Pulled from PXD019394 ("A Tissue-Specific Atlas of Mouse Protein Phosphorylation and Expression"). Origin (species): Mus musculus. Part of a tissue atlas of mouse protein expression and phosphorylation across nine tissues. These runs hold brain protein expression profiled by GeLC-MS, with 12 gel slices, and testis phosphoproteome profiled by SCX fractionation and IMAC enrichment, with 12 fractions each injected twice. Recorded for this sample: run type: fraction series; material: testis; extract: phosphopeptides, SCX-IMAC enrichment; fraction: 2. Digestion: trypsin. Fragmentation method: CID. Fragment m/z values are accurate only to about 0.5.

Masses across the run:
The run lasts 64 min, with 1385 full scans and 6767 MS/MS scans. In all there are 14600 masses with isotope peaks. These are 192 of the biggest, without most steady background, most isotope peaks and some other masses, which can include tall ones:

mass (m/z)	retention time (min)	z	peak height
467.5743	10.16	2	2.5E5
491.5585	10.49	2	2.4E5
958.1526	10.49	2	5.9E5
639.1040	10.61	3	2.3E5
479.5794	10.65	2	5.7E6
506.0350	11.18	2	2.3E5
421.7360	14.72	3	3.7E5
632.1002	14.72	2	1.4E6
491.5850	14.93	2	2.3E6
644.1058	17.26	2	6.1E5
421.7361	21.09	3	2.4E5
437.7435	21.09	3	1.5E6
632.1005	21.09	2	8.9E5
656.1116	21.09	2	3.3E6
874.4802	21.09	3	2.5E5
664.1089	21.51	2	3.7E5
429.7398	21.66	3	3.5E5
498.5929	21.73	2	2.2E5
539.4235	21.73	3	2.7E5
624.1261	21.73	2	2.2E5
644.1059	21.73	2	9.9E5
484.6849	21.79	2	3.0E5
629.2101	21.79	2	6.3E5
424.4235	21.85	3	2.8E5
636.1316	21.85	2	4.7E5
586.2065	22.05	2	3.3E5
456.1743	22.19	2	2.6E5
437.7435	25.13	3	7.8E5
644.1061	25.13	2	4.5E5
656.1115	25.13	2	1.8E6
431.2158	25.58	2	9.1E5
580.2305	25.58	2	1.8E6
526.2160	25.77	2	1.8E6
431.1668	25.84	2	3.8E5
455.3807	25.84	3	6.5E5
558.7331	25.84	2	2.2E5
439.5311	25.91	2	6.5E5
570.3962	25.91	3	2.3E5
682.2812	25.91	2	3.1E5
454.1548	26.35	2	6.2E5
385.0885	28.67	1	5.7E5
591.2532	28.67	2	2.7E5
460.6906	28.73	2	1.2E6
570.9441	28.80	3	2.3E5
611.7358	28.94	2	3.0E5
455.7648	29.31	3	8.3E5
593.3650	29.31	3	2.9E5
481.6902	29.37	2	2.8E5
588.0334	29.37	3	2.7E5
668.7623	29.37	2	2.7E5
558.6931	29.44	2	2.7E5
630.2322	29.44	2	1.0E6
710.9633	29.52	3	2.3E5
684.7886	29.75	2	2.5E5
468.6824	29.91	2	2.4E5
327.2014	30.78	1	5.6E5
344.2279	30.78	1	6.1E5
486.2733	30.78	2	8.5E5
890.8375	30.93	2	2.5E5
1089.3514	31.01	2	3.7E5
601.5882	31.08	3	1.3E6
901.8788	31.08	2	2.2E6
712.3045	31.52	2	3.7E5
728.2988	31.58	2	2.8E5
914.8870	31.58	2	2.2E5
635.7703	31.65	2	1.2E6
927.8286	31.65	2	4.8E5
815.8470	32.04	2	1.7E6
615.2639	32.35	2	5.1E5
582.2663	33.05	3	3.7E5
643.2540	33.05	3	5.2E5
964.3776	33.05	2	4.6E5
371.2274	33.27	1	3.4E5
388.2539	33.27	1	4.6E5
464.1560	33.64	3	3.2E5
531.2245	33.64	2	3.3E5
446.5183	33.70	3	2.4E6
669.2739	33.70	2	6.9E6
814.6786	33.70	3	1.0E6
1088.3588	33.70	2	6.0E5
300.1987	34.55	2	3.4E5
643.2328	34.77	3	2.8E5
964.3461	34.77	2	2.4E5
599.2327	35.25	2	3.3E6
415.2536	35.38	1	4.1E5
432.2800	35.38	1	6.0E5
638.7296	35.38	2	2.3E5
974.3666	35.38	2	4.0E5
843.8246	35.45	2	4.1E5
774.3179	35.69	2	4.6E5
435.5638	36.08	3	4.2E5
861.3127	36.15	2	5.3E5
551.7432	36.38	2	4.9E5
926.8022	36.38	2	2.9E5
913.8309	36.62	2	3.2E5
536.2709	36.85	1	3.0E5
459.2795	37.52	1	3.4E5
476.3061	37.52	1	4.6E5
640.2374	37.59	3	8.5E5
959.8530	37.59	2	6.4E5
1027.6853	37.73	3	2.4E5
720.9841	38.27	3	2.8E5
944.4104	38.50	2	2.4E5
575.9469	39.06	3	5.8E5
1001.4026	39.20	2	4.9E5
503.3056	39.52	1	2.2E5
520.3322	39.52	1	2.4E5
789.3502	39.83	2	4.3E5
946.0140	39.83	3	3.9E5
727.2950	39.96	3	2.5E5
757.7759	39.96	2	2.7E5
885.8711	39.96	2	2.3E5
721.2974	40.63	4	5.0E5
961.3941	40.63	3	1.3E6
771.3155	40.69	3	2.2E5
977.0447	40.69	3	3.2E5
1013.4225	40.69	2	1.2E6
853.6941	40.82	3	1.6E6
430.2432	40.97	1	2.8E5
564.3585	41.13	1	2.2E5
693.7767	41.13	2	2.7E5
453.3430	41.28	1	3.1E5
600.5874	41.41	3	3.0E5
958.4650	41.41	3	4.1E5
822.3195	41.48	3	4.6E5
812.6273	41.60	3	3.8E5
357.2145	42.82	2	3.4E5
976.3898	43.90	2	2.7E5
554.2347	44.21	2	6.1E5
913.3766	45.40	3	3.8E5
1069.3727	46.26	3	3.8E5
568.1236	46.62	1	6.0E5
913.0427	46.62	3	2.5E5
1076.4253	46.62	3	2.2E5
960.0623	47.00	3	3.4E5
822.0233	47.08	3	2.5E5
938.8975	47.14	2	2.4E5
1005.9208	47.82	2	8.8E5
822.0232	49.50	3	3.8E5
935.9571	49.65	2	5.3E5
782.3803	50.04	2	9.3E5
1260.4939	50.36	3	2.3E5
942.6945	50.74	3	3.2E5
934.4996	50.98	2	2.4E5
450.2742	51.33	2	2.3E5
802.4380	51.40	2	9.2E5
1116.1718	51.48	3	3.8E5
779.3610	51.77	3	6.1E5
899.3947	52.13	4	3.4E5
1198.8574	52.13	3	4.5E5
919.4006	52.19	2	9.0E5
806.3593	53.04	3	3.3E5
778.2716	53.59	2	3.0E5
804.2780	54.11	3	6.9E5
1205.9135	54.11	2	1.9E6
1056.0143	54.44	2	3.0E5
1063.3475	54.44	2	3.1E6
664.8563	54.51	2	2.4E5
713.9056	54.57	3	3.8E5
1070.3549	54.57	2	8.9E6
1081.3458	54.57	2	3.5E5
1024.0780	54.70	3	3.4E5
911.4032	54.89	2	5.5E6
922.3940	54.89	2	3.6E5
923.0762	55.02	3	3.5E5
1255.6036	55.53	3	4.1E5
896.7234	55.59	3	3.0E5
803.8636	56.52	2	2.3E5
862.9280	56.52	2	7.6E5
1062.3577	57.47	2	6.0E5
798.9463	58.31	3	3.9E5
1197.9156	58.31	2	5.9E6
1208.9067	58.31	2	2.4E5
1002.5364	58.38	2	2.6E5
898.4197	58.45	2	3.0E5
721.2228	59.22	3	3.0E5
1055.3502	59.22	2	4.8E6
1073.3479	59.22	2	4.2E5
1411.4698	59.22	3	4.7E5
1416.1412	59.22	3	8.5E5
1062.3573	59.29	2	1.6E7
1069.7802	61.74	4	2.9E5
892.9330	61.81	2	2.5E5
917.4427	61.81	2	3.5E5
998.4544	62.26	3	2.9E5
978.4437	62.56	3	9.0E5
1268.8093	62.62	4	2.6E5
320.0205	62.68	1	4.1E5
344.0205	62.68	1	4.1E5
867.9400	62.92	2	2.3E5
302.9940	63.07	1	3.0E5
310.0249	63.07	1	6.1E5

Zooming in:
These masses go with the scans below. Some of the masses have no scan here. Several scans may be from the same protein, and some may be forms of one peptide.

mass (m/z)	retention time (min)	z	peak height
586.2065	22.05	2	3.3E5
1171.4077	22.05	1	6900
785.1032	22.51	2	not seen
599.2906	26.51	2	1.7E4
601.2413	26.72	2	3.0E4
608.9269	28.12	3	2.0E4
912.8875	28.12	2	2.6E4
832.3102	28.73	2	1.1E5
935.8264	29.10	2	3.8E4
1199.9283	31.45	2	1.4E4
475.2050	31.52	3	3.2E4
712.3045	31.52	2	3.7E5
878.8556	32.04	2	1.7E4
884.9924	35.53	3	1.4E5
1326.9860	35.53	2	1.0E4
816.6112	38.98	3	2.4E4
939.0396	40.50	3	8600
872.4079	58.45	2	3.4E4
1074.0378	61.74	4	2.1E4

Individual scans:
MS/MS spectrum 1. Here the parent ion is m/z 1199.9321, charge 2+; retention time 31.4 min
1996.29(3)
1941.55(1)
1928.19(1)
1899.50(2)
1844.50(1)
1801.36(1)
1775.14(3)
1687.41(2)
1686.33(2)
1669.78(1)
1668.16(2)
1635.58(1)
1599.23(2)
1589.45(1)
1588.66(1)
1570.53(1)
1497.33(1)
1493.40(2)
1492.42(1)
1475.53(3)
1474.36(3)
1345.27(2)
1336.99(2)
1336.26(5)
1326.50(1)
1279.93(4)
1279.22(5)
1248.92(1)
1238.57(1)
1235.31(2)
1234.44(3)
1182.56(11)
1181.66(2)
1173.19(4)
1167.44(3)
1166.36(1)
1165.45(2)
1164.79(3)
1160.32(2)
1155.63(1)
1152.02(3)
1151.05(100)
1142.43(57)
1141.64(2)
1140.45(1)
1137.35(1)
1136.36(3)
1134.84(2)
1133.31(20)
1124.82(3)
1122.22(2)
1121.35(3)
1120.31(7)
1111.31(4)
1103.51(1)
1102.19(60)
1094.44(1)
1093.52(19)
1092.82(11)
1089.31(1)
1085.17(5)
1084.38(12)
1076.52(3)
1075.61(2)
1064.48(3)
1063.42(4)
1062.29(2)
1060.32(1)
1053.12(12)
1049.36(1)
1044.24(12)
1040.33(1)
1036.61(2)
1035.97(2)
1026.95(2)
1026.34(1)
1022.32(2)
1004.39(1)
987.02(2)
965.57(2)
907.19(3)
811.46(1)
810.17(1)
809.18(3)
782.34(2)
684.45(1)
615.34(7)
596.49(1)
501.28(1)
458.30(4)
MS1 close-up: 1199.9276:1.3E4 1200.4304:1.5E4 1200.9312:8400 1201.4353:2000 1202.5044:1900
Candidates:
1) TEARS[+79.9663]S[+79.9663]DEENGPPSS[+79.9663]PDLDR: 0.75
2) TEARS[+79.9663]S[+79.9663]DEENGPPS[+79.9663]SPDLDR: 0.20
Interpreted peaks (best match): 615.34 is y5, 1063.42 is y9, 1120.31 is y10, 1234.44 is y11, 458.30 is b4, 907.19 is b7, 1165.45 is b9, 1279.22 is b10, 1336.26 is b11, 1136.36 is y11-H3PO4, 809.18 is b7-H3PO4, 1151.05 is precursor-H3PO4++, 810.17 is b7-H3PO4 M+1, 1064.48 is y9 M+1, 1121.35 is y10 M+1, 1166.36 is b9 M+1, 1235.31 is y11 M+1

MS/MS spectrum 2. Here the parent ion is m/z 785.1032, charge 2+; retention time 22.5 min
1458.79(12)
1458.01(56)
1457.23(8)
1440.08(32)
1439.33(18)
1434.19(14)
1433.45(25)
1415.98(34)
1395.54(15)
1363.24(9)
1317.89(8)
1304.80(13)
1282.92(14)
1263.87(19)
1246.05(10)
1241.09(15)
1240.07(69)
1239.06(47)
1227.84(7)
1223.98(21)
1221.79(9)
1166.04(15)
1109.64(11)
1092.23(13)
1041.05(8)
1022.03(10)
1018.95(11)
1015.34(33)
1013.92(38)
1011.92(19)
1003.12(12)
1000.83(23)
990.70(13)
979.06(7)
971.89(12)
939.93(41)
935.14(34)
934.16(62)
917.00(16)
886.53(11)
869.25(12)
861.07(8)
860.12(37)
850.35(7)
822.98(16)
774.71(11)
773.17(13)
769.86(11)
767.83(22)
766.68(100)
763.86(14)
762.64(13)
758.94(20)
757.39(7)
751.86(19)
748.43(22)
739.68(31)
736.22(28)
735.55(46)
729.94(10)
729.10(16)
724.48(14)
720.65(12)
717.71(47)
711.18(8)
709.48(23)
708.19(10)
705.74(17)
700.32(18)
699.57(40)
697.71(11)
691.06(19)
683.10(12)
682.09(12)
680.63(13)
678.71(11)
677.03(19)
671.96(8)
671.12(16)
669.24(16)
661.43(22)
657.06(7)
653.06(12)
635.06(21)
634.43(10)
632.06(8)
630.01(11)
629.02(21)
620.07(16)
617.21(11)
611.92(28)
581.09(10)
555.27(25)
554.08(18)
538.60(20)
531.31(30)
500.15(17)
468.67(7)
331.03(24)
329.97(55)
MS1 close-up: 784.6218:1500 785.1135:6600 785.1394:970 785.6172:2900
Candidates: unknown

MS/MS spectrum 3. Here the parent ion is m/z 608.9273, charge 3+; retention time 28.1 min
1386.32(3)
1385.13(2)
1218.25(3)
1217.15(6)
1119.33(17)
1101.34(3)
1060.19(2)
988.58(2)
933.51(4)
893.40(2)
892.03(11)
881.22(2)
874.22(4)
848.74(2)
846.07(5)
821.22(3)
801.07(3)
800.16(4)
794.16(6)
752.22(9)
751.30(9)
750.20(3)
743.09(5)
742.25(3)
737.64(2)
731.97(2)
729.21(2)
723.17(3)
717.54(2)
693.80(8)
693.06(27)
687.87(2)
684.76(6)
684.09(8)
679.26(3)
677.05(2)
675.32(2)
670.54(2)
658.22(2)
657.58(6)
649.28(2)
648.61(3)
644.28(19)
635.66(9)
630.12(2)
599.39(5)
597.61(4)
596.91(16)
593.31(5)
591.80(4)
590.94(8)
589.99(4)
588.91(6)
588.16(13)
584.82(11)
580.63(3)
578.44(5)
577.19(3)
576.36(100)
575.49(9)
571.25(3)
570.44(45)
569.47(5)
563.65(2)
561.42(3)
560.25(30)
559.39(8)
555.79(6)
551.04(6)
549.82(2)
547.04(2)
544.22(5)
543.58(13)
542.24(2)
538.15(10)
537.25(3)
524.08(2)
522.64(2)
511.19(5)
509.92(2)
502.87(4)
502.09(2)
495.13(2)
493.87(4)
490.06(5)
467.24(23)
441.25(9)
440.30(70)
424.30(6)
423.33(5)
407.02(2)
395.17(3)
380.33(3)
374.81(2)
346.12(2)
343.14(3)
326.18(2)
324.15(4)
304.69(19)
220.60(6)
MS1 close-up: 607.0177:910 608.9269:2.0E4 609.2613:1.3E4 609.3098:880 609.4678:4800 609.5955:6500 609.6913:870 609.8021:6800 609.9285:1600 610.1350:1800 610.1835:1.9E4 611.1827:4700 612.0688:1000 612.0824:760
Candidates:
1) T[+79.9663]PGNQATAASGT[+79.9663]PAPPAR: 0.98
Interpreted peaks: 343.14 is y3, 440.30 is y4, 511.19 is y5, 304.69 is y6++, 933.51 is y9, 467.24 is y9++, 502.87 is y10++, 538.15 is y11++, 649.28 is b6, 750.20 is b7, 821.22 is b8, 374.81 is y8-H3PO4++, 575.49 is y13-H3PO4++, 1119.33 is b12-H3PO4, 644.28 is b14-H3PO4++, 560.25 is b12-H3PO4++ or b5-H2O, 693.06 is b15-H3PO4++ or b14++, 576.36 is precursor-H3PO4+++

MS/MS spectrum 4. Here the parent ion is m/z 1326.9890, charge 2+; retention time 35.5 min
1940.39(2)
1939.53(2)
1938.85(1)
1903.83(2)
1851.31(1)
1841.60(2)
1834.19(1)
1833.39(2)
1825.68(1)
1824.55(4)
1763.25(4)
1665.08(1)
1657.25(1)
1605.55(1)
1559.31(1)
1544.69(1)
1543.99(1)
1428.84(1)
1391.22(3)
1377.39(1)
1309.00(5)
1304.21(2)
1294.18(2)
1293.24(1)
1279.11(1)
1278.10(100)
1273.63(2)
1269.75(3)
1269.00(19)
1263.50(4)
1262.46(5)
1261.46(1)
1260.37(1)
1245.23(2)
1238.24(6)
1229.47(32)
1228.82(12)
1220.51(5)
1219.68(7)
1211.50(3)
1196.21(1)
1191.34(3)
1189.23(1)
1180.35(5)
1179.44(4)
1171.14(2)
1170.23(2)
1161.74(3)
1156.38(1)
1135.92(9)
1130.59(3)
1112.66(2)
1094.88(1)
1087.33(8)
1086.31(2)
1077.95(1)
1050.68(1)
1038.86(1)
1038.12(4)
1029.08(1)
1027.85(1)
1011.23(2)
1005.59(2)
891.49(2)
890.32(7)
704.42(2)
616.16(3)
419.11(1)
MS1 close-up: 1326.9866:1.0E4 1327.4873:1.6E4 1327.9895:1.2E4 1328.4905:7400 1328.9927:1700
Candidates:
1) TNS[+79.9663]PAYS[+79.9663]DIS[+79.9663]DAGEDGEGKVDSAK: 0.70
2) T[+79.9663]NSPAYS[+79.9663]DIS[+79.9663]DAGEDGEGKVDSAK: 0.15
Interpreted peaks (best match): 704.42 is y7, 890.32 is y9, 1191.34 is y12, 1262.46 is y13, 1939.53 is y18, 1135.92 is y21++, 1391.22 is b11, 1763.25 is b15, 1841.60 is y18-H3PO4, 616.16 is b6-H3PO4, 1011.23 is b9-H3PO4, 1293.24 is b11-H3PO4, 1278.10 is precursor-H3PO4++, 891.49 is y9 M+1, 1263.50 is y13 M+1, 1940.39 is y18 M+1

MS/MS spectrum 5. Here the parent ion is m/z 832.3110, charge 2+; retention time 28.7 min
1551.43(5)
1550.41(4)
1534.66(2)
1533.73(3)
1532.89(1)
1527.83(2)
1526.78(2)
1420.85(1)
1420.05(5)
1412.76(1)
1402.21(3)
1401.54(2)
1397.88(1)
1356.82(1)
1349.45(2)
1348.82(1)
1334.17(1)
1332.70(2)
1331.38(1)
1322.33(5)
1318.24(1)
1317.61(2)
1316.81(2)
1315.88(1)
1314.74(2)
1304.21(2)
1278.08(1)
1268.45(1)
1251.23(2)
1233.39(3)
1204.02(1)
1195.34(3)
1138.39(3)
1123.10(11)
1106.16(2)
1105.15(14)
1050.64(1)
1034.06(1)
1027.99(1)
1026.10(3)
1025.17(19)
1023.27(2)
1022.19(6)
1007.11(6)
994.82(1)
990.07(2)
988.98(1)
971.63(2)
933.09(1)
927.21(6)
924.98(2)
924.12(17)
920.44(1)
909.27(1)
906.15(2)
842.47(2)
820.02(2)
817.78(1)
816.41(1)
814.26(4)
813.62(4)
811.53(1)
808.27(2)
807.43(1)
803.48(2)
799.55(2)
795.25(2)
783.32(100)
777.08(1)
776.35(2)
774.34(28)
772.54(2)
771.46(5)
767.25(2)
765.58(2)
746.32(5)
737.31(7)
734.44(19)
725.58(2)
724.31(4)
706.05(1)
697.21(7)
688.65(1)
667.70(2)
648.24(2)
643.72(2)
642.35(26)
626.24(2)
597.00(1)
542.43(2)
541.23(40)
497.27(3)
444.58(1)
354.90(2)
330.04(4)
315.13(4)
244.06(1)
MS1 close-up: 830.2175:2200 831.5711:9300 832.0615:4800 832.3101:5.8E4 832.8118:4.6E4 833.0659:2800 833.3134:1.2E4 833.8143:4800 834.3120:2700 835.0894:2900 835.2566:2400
Candidates:
1) TAS[+79.9663]EGS[+79.9663]EAETPEAPK: 0.95
Interpreted peaks: 315.13 is y3, 541.23 is y5, 642.35 is y6, 771.46 is y7, 1138.39 is y10, 1195.34 is y11, 746.32 is y13++, 1022.19 is b9, 1123.10 is b10, 1349.45 is b12, 697.21 is y13-H3PO4++, 724.31 is b7-H3PO4, 795.25 is b8-H3PO4, 924.12 is b9-H3PO4, 1025.17 is b10-H3PO4, 1105.15 is b10-H2O, 1322.33 is b13-H3PO4, 783.32 is precursor-H3PO4++, 542.43 is y5 M+1, 772.54 is y7 M+1, 924.98 is b9-H3PO4 M+1, 1023.27 is b9 M+1, 1026.10 is b10-H3PO4 M+1, 1106.16 is b10-H2O M+1

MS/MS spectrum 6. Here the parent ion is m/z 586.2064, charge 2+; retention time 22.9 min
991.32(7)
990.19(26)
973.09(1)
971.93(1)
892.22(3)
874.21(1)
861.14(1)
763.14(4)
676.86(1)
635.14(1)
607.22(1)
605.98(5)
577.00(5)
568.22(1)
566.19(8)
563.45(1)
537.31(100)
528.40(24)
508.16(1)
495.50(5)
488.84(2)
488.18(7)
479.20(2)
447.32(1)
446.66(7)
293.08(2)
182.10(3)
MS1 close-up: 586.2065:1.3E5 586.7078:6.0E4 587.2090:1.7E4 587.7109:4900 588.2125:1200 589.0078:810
Candidates:
1) KAS[+79.9663]QAS[+79.9663]QEY: 0.99
Interpreted peaks: 605.98 is y4, 566.19 is b5, 861.14 is b7, 990.19 is b8, 495.50 is b8++, 508.16 is y4-H3PO4, 874.21 is y7-H3PO4, 635.14 is b6-H3PO4, 763.14 is b7-H3PO4, 892.22 is b8-H3PO4, 446.66 is b8-H3PO4++, 537.31 is precursor-H3PO4++, 577.00 is precursor-H2O++, 991.32 is b8 M+1

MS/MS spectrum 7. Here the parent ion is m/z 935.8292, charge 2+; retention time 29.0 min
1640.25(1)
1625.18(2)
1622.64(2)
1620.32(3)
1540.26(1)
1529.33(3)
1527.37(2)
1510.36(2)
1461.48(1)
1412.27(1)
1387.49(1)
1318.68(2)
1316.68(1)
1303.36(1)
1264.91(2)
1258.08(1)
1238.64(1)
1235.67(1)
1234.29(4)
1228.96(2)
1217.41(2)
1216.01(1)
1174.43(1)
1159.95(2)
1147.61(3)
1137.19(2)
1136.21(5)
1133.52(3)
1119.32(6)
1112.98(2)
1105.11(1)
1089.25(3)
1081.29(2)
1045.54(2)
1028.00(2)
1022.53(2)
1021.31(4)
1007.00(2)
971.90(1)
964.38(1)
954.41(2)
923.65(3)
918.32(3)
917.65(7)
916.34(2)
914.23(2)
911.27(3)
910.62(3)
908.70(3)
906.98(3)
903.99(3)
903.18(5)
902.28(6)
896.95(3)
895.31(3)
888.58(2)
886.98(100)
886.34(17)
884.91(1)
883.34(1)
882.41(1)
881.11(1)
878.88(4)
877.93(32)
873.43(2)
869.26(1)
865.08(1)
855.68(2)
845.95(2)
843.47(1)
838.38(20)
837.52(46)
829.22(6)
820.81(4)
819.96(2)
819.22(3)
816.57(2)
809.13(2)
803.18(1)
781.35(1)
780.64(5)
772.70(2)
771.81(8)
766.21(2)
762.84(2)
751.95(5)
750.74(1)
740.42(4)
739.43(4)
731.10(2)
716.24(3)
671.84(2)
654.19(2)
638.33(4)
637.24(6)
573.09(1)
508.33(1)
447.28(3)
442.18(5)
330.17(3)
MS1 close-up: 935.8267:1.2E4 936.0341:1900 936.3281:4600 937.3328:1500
Candidates:
1) VIENT[+79.9663]DGS[+79.9663]EEEM[+15.9949]DAR: 0.99
Interpreted peaks: 766.21 is y6, 895.31 is y7, 1119.32 is y9, 1529.33 is y12, 886.34 is y14++, 1510.36 is b12, 964.38 is y8-H3PO4, 1021.31 is y9-H3PO4, 716.24 is y12-H3PO4++, 837.52 is y14-H3PO4++, 654.19 is b6-H3PO4, 886.98 is precursor-H3PO4++

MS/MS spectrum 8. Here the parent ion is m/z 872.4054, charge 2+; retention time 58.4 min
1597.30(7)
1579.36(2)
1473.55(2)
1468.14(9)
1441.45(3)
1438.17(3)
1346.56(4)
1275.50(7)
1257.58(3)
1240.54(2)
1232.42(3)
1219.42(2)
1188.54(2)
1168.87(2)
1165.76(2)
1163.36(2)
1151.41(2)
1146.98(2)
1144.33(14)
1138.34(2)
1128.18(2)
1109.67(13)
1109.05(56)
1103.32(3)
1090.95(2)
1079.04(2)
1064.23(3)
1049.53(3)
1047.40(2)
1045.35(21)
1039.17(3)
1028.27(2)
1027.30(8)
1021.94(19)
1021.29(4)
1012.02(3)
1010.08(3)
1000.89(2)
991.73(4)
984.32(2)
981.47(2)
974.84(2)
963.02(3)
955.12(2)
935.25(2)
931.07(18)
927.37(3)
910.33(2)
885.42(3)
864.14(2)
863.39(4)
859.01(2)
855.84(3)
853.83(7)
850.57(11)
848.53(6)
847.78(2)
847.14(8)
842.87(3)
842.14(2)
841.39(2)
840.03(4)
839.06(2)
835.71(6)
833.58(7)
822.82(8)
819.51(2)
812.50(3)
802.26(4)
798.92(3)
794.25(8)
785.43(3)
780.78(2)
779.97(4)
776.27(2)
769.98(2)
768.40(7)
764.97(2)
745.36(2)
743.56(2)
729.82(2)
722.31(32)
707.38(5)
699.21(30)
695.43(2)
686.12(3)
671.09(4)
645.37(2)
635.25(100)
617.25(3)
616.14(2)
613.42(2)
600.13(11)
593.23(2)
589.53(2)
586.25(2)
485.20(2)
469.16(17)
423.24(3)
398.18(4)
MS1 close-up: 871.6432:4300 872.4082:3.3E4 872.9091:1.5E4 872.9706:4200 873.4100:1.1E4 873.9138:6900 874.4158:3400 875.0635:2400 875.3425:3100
Candidates:
1) [+43.0058]-IQLAMVC[+57.0215]YSPDFEK: 0.90
Interpreted peaks: 423.24 is y3, 635.25 is y5, 722.31 is y6, 885.42 is y7, 1045.35 is y8, 1144.33 is y9, 1275.50 is y10, 1346.56 is y11, 794.25 is y13++, 398.18 is b3, 469.16 is b4, 600.13 is b5, 699.21 is b6, 1109.67 is b9, 617.25 is y5-H2O, 1027.30 is y8-H2O, 1441.45 is y12-H2O, 842.14 is b7-NH3, 863.39 is precursor-H2O++

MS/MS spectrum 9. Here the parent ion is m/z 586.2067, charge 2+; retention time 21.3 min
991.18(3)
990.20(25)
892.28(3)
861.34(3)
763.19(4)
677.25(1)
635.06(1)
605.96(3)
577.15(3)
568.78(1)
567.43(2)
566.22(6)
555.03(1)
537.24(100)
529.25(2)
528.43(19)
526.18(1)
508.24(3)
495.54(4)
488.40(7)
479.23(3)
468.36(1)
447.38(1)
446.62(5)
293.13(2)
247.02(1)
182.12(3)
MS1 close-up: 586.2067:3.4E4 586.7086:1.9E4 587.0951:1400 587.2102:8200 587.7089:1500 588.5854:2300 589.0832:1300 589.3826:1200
Same precursor as scan 6, but 2 min earlier. The peaks in common include that scan's b5, b7 and b8.
Candidates:
1) KAS[+79.9663]QAS[+79.9663]QEY: 0.99
Interpreted peaks: 677.25 is y5, 566.22 is b5, 861.34 is b7, 990.20 is b8, 293.13 is y2-H2O, 508.24 is y4-H3PO4, 468.36 is b5-H3PO4, 892.28 is b8-H3PO4, 446.62 is b8-H3PO4++, 537.24 is precursor-H3PO4++, 577.15 is precursor-H2O++, 991.18 is b8 M+1

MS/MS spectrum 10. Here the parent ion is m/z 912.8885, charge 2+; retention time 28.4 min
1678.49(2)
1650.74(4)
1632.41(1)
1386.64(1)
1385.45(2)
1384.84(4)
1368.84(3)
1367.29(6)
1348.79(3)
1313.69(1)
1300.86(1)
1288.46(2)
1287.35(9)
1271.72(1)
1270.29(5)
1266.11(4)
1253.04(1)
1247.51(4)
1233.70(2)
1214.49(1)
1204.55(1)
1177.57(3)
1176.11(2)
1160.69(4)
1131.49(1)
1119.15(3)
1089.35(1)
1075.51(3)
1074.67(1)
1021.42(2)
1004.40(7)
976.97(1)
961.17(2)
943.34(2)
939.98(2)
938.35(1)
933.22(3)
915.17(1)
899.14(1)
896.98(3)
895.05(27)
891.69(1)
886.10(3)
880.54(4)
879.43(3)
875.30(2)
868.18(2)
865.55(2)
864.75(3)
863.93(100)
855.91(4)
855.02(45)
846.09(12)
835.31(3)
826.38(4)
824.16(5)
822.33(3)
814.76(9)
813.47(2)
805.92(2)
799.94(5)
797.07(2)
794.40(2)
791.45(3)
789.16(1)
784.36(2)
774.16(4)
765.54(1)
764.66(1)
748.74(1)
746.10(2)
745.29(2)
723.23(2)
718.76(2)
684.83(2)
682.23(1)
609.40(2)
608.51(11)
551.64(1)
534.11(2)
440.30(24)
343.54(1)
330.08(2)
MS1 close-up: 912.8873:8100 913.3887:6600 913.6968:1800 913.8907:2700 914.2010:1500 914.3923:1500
Candidates:
1) T[+79.9663]PGNQATAASGT[+79.9663]PAPPAR: 0.98
Interpreted peaks: 440.30 is y4, 608.51 is y6, 846.09 is y8, 933.22 is y9, 1004.40 is y10, 1075.51 is y11, 1247.51 is y13, 745.29 is y15++, 822.33 is y17++, 1385.45 is b14, 1650.74 is b17, 835.31 is y9-H3PO4, 723.23 is b8-H3PO4, 794.40 is b9-H3PO4, 938.35 is b11-H3PO4, 1287.35 is b14-H3PO4, 863.93 is precursor-H3PO4++, 609.40 is y6 M+1, 1288.46 is b14-H3PO4 M+1, 1386.64 is b14 M+1

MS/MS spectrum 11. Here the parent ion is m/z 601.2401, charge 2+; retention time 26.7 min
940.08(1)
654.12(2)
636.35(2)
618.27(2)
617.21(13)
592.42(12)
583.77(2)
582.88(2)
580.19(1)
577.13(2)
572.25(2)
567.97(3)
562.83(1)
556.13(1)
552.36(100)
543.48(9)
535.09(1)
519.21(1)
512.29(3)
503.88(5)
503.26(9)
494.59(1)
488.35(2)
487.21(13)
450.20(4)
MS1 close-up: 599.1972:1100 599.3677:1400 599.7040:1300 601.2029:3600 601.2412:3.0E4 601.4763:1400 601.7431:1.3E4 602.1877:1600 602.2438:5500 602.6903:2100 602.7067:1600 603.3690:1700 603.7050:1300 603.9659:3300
Candidates:
1) [-17.0265]-QRS[+79.9663]LS[+79.9663]PQSR: 0.90
Interpreted peaks: 487.21 is y4, 654.12 is y5, 556.13 is y5-H3PO4, 450.20 is b4-H3PO4, 617.21 is b5-H3PO4, 552.36 is precursor-H3PO4++, 592.42 is precursor-H2O++, 488.35 is y4 M+1, 618.27 is b5-H3PO4 M+1

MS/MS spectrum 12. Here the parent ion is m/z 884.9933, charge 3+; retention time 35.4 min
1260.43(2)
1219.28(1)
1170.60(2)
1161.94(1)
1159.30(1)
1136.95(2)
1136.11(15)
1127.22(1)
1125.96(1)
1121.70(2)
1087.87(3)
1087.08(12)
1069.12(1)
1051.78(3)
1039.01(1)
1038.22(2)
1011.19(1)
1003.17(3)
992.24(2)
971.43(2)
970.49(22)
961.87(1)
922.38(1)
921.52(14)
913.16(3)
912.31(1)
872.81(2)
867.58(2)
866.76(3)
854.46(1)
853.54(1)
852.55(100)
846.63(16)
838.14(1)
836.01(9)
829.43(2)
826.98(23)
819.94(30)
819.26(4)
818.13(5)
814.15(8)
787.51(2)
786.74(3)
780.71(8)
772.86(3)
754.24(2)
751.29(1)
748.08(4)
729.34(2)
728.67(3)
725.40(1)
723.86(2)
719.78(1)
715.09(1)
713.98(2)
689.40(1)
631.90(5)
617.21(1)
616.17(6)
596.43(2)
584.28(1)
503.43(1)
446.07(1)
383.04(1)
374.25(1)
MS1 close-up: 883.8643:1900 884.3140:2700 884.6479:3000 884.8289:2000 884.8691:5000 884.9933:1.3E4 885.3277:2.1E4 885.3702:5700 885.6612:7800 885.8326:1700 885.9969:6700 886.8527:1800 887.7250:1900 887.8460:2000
Candidates:
1) TNS[+79.9663]PAYS[+79.9663]DIS[+79.9663]DAGEDGEGKVDSAK: 0.90
Interpreted peaks: 596.43 is y12++, 631.90 is y13++, 772.86 is y15++, 829.43 is y16++, 970.49 is y18++, 1051.78 is y19++, 1136.11 is y21++, 921.52 is y18-H3PO4++, 1003.17 is y19-H3PO4++, 1087.08 is y21-H3PO4++, 616.17 is b6-H3PO4, 852.55 is precursor-H3PO4+++, 617.21 is b6-H3PO4 M+1

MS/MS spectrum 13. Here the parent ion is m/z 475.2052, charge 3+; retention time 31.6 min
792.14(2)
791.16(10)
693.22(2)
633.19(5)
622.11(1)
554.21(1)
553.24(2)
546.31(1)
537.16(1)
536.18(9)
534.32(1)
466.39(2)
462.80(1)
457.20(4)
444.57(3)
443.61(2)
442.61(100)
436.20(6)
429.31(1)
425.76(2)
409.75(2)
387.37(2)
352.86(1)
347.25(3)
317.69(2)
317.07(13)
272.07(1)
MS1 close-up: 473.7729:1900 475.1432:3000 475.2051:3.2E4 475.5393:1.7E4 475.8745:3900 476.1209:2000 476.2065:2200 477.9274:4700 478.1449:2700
Candidates:
1) LDQPVS[+79.9663]APPS[+79.9663]PR: 0.99
Interpreted peaks: 536.18 is y4, 633.19 is y5, 317.07 is y5++, 791.16 is b7, 347.25 is b7-H3PO4++, 442.61 is precursor-H3PO4+++, 537.16 is y4 M+1, 792.14 is b7 M+1

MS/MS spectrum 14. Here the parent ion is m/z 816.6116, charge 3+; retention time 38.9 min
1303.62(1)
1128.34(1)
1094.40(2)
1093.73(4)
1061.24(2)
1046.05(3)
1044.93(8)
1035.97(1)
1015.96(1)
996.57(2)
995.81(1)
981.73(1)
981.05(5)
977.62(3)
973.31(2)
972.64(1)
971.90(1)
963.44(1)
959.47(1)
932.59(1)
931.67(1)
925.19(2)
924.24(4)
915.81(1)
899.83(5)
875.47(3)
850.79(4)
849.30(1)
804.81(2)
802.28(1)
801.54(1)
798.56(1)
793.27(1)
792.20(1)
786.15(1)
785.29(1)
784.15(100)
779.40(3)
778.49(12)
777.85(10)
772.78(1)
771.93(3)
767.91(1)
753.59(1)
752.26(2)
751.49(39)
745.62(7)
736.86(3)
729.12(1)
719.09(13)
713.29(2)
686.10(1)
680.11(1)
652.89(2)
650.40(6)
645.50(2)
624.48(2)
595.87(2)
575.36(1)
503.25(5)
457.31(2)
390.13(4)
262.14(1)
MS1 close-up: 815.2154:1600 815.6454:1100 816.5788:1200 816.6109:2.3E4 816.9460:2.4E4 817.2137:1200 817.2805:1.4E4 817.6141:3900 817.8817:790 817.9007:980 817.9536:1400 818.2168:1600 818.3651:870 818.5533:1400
Candidates:
1) SRVNS[+79.9663]S[+79.9663]GES[+79.9663]GGES[+79.9663]DEFLQSR: 0.60
2) S[+79.9663]RVNS[+79.9663]S[+79.9663]GESGGES[+79.9663]DEFLQSR: 0.15
3) S[+79.9663]RVNSS[+79.9663]GES[+79.9663]GGES[+79.9663]DEFLQSR: 0.10
4) S[+79.9663]RVNS[+79.9663]SGES[+79.9663]GGES[+79.9663]DEFLQSR: 0.10
Interpreted peaks (best match): 390.13 is y3, 503.25 is y4, 650.40 is y5, 1061.24 is y8, 996.57 is y16++, 777.85 is b13++, 899.83 is b15++, 751.49 is y13-H3PO4++, 645.50 is b12-H3PO4++, 850.79 is b15-H3PO4++, 924.24 is b16-H3PO4++, 981.05 is b17-H3PO4++, 1044.93 is b18-H3PO4++ or y17-NH3++, 784.15 is precursor-H3PO4+++

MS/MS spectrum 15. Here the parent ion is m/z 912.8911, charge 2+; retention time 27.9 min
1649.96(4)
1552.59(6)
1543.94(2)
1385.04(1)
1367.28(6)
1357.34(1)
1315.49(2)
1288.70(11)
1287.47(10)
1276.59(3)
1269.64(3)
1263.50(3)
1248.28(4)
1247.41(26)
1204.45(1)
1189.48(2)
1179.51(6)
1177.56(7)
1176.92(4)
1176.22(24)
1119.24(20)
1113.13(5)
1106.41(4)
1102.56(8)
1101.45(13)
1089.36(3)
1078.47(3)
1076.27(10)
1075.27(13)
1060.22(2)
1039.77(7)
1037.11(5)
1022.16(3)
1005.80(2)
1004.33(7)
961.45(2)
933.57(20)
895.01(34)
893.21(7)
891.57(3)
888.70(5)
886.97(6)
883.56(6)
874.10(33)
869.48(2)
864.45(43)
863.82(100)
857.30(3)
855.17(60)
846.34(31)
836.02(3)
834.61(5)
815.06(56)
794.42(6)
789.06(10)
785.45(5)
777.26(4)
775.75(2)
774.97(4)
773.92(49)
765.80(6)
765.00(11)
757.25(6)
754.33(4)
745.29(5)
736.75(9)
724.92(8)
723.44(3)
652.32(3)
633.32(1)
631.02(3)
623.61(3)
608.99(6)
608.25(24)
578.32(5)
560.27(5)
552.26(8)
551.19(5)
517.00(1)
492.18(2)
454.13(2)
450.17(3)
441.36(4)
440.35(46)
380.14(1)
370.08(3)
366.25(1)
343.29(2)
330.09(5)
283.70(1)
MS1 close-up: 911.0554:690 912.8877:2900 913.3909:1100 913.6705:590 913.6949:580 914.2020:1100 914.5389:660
Same precursor as scan 10. The peaks in common include that scan's y4, y6, y8, y9, y10, y11, y13 and y15++.
Candidates:
1) T[+79.9663]PGNQATAASGT[+79.9663]PAPPAR: 0.98
Interpreted peaks: 440.35 is y4, 608.25 is y6, 789.06 is y7, 846.34 is y8, 933.57 is y9, 1004.33 is y10, 1075.27 is y11, 1176.22 is y12, 1247.41 is y13, 745.29 is y15++, 773.92 is y16++, 450.17 is b4, 1078.47 is y12-H3PO4, 724.92 is y16-H3PO4++, 765.00 is y16-H2O++, 551.19 is b6-H3PO4, 631.02 is b6-H2O, 652.32 is b7-H3PO4, 723.44 is b8-H3PO4, 794.42 is b9-H3PO4, 874.10 is b9-H2O, 1119.24 is b12-H3PO4, 1287.47 is b14-H3PO4, 1367.28 is b14-H2O, 1552.59 is b17-H3PO4, 736.75 is y15-H2O++ or y15-NH3++, 863.82 is precursor-H3PO4++, 441.36 is y4 M+1, 1076.27 is y11 M+1, 1248.28 is y13 M+1

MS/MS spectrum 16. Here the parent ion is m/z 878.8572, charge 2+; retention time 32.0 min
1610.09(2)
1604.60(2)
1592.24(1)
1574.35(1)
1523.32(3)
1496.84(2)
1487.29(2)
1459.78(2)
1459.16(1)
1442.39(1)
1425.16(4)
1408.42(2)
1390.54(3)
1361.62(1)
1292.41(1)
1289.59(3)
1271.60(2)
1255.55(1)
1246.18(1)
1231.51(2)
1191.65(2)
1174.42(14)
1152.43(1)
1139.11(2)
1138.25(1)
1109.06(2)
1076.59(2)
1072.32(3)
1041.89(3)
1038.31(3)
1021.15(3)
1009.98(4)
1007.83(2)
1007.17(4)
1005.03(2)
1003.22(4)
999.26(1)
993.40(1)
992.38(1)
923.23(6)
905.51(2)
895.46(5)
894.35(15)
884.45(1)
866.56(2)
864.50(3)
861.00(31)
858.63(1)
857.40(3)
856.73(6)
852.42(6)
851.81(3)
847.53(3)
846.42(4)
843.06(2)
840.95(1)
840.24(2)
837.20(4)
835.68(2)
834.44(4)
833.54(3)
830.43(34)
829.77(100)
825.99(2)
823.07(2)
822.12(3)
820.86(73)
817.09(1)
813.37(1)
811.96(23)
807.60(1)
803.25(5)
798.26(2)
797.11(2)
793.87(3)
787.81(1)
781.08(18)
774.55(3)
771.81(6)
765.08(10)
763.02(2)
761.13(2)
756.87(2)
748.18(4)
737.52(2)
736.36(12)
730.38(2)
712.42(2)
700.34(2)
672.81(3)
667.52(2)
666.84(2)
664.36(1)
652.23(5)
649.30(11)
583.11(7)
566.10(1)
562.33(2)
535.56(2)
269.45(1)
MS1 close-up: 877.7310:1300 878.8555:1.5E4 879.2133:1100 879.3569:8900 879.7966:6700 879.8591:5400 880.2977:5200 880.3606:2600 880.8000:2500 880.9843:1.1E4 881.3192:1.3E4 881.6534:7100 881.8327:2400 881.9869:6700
Candidates:
1) AQS[+79.9663]TDS[+79.9663]LGTSSSLQSK: 0.95
Interpreted peaks: 649.30 is y6, 736.36 is y7, 894.35 is y9, 1174.42 is y11, 1289.59 is y12, 1390.54 is y13, 583.11 is b5, 1021.15 is b9, 1076.59 is y11-H3PO4, 730.38 is y14-H3PO4++, 652.23 is b6-H3PO4, 765.08 is b7-H3PO4, 822.12 is b8-H3PO4, 923.23 is b9-H3PO4, 1003.22 is b9-H2O, 829.77 is precursor-H3PO4++, 737.52 is y7 M+1, 823.07 is b8-H3PO4 M+1, 895.46 is y9 M+1

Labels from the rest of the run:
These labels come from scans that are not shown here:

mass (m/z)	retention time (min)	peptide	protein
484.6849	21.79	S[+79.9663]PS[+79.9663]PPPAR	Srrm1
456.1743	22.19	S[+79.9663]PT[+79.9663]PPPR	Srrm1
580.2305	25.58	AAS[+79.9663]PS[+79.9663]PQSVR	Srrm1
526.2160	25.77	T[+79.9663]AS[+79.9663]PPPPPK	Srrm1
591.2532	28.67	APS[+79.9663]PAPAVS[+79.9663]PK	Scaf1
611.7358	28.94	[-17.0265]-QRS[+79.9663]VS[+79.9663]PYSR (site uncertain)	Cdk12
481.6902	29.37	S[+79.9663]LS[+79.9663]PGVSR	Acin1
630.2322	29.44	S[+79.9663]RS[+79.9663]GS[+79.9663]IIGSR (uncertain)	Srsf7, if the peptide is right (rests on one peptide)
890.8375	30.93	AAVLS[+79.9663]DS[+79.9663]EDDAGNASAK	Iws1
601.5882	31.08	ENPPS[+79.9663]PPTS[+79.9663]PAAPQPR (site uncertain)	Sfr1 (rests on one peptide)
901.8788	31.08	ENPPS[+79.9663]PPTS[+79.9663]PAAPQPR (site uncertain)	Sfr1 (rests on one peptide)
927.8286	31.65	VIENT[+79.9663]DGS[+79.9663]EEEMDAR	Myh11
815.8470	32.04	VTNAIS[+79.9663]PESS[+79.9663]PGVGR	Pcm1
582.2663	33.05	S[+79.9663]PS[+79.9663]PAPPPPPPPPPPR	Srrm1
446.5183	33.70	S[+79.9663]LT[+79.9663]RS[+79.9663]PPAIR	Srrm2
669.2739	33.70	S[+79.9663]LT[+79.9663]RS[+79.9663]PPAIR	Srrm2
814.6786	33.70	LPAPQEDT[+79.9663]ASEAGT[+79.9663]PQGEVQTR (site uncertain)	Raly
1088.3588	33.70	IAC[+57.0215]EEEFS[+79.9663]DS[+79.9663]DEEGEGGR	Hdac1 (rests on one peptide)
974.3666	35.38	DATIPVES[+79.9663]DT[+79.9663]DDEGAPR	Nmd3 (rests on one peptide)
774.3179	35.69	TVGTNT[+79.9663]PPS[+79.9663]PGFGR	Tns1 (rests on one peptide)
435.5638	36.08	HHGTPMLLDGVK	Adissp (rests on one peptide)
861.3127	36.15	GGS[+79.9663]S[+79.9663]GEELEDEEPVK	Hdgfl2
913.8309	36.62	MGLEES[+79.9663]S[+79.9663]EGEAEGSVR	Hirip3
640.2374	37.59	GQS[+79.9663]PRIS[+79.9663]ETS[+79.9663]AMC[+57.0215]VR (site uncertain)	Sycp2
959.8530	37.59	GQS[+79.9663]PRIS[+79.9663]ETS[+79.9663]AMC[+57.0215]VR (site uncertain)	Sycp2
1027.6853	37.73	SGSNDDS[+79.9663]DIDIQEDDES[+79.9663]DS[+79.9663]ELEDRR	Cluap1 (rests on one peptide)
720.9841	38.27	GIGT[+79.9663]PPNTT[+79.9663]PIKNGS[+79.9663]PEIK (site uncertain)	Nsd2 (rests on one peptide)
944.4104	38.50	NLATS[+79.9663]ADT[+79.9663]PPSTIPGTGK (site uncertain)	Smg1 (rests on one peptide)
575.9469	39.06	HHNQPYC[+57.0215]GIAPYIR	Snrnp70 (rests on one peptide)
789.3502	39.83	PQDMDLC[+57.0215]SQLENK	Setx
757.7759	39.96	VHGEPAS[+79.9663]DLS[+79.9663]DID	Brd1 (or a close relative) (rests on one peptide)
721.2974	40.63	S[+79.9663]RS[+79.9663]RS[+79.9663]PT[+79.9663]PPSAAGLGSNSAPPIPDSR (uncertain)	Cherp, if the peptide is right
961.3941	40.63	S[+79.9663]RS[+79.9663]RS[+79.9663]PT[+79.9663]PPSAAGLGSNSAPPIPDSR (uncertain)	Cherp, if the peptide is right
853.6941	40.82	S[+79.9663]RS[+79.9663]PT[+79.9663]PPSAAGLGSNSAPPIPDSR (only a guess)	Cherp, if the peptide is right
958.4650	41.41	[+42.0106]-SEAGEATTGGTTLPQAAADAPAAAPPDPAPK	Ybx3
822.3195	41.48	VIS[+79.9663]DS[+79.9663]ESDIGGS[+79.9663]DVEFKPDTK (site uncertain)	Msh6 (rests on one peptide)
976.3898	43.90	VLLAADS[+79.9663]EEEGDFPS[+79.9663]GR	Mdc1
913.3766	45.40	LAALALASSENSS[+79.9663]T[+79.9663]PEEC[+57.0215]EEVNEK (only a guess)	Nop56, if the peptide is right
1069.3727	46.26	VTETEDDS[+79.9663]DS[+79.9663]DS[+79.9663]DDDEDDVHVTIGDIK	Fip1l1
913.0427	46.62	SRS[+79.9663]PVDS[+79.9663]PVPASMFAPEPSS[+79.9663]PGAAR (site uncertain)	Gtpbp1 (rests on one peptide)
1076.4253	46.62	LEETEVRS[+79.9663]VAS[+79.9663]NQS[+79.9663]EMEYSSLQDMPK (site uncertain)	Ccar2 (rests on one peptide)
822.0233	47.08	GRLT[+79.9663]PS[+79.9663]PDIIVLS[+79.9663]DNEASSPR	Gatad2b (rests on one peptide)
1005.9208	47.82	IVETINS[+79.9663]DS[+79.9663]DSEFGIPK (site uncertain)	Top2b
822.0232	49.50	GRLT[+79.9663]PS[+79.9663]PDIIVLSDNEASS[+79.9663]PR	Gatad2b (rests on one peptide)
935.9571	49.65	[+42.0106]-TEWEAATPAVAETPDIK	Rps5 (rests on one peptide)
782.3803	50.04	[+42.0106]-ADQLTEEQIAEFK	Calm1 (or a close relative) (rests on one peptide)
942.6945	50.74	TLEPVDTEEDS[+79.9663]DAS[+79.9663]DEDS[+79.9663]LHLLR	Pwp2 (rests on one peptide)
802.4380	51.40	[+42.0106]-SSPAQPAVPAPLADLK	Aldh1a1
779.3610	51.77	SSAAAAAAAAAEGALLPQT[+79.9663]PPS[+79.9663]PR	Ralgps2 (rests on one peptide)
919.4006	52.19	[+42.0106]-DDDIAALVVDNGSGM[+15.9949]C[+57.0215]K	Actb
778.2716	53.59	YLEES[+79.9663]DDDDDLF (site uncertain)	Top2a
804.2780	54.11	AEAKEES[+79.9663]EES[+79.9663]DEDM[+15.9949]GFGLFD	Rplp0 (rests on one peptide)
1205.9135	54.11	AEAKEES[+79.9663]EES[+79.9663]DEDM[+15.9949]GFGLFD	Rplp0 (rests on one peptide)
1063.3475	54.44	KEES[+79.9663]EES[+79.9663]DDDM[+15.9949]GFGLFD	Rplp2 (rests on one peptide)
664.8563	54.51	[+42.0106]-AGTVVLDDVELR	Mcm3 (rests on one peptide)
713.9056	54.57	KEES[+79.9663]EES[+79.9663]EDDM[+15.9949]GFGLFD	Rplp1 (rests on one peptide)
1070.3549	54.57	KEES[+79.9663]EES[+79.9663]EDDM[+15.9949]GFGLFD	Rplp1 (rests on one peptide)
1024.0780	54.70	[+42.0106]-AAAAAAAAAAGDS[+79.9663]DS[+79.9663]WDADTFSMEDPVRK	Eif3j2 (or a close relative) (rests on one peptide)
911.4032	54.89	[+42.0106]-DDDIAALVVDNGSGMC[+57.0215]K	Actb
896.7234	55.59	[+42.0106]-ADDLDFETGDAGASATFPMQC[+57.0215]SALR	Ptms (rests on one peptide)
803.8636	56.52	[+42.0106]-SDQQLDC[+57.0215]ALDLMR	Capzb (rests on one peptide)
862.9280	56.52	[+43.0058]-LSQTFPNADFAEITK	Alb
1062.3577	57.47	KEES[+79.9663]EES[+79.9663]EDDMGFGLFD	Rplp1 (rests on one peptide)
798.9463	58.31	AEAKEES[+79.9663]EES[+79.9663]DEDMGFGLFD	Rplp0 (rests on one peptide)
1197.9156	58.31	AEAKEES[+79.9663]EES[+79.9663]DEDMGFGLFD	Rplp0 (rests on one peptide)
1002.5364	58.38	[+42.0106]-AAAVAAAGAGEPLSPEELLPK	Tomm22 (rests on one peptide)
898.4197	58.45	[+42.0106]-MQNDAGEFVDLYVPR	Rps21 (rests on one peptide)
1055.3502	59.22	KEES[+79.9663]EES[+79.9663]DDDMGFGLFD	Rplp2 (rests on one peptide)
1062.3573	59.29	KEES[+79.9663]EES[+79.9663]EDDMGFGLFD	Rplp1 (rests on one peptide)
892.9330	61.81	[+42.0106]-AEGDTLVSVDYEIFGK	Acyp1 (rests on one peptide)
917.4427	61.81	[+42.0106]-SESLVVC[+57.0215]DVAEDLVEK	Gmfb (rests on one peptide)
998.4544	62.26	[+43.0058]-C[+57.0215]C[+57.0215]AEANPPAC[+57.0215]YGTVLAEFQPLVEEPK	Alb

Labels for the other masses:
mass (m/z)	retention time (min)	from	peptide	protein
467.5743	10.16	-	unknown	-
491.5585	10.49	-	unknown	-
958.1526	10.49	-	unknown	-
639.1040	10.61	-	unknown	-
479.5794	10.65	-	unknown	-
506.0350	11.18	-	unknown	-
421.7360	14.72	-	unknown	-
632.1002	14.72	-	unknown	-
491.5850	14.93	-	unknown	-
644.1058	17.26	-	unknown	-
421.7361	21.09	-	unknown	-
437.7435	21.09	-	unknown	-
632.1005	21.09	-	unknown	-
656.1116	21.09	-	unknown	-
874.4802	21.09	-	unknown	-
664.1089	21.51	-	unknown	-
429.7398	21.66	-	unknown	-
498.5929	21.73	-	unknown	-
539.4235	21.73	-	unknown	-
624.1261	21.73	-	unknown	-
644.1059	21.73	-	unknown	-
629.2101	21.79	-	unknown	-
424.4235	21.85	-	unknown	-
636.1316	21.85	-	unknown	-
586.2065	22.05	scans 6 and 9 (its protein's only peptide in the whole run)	KAS[+79.9663]QAS[+79.9663]QEY	H2ax (rests on one peptide)
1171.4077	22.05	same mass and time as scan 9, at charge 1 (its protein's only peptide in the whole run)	KAS[+79.9663]QAS[+79.9663]QEY	H2ax (rests on one peptide)
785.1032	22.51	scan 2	unknown	-
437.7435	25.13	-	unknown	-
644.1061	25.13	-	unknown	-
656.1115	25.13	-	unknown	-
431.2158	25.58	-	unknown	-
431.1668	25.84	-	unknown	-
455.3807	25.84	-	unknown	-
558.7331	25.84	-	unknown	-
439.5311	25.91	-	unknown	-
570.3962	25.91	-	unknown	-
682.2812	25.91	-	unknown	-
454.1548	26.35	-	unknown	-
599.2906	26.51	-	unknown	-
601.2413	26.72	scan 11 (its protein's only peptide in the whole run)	[-17.0265]-QRS[+79.9663]LS[+79.9663]PQSR	Bclaf3 (rests on one peptide)
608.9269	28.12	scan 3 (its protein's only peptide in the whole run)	T[+79.9663]PGNQATAASGT[+79.9663]PAPPAR	Ybx2 (rests on one peptide)
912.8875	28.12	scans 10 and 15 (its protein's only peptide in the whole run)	T[+79.9663]PGNQATAASGT[+79.9663]PAPPAR	Ybx2 (rests on one peptide)
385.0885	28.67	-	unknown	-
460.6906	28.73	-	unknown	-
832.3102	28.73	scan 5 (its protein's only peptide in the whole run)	TAS[+79.9663]EGS[+79.9663]EAETPEAPK	Larp7 (rests on one peptide)
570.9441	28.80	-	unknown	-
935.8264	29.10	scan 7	VIENT[+79.9663]DGS[+79.9663]EEEM[+15.9949]DAR	Myh11
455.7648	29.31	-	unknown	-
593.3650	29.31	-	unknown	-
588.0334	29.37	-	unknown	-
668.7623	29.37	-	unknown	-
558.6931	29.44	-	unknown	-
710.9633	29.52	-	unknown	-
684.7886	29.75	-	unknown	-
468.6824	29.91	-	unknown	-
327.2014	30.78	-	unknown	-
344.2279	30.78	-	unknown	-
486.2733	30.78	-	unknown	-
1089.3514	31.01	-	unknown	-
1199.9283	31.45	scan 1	TEARS[+79.9663]S[+79.9663]DEENGPPSS[+79.9663]PDLDR (site uncertain)	Akt1s1
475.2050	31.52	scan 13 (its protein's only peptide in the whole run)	LDQPVS[+79.9663]APPS[+79.9663]PR	Ccdc6 (rests on one peptide)
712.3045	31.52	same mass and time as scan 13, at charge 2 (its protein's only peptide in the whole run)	LDQPVS[+79.9663]APPS[+79.9663]PR	Ccdc6 (rests on one peptide)
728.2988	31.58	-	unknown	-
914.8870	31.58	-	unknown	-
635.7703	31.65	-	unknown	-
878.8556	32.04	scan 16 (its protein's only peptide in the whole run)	AQS[+79.9663]TDS[+79.9663]LGTSSSLQSK	Rabep1 (rests on one peptide)
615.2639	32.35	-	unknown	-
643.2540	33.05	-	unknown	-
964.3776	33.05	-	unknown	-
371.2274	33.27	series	probably a PEG-type polymer or detergent, in a series with steps of C2H4O	-
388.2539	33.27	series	probably a PEG-type polymer or detergent, in a series with steps of C2H4O	-
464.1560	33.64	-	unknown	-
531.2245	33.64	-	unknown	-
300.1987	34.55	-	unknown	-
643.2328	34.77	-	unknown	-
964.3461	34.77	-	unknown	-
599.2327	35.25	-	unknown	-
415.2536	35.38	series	probably a PEG-type polymer or detergent, in a series with steps of C2H4O	-
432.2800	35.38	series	probably a PEG-type polymer or detergent, in a series with steps of C2H4O	-
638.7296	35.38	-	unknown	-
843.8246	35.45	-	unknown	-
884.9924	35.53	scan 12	TNS[+79.9663]PAYS[+79.9663]DIS[+79.9663]DAGEDGEGKVDSAK	Znf609
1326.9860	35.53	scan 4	TNS[+79.9663]PAYS[+79.9663]DIS[+79.9663]DAGEDGEGKVDSAK (site uncertain)	Znf609
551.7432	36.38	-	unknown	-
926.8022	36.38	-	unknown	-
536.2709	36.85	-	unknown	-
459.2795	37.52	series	probably a PEG-type polymer or detergent, in a series with steps of C2H4O	-
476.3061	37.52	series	probably a PEG-type polymer or detergent, in a series with steps of C2H4O	-
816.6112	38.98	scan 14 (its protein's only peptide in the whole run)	SRVNS[+79.9663]S[+79.9663]GES[+79.9663]GGES[+79.9663]DEFLQSR (site uncertain)	Eif5b (rests on one peptide)
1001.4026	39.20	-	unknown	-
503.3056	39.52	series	probably a PEG-type polymer or detergent, in a series with steps of C2H4O	-
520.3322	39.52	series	probably a PEG-type polymer or detergent, in a series with steps of C2H4O	-
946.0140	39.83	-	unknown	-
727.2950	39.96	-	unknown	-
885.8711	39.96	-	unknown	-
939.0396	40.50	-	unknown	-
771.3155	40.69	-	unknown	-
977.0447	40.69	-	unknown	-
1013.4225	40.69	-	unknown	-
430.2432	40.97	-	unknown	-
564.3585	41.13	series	probably a PEG-type polymer or detergent, in a series with steps of C2H4O	-
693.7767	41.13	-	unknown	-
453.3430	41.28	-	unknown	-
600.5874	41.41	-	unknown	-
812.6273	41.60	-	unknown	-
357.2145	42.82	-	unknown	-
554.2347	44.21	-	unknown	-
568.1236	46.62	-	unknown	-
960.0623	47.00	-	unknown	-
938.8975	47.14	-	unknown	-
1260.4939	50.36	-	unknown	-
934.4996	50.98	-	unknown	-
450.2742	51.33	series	probably a PEG-type polymer or detergent, in a series with steps of C2H4O	-
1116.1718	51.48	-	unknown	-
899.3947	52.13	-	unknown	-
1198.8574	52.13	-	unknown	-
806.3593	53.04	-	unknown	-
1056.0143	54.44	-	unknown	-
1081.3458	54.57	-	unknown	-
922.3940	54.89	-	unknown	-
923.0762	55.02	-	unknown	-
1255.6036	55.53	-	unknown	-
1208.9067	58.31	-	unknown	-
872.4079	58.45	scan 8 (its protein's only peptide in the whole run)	[+43.0058]-IQLAMVC[+57.0215]YSPDFEK	Gstm2 (rests on one peptide)
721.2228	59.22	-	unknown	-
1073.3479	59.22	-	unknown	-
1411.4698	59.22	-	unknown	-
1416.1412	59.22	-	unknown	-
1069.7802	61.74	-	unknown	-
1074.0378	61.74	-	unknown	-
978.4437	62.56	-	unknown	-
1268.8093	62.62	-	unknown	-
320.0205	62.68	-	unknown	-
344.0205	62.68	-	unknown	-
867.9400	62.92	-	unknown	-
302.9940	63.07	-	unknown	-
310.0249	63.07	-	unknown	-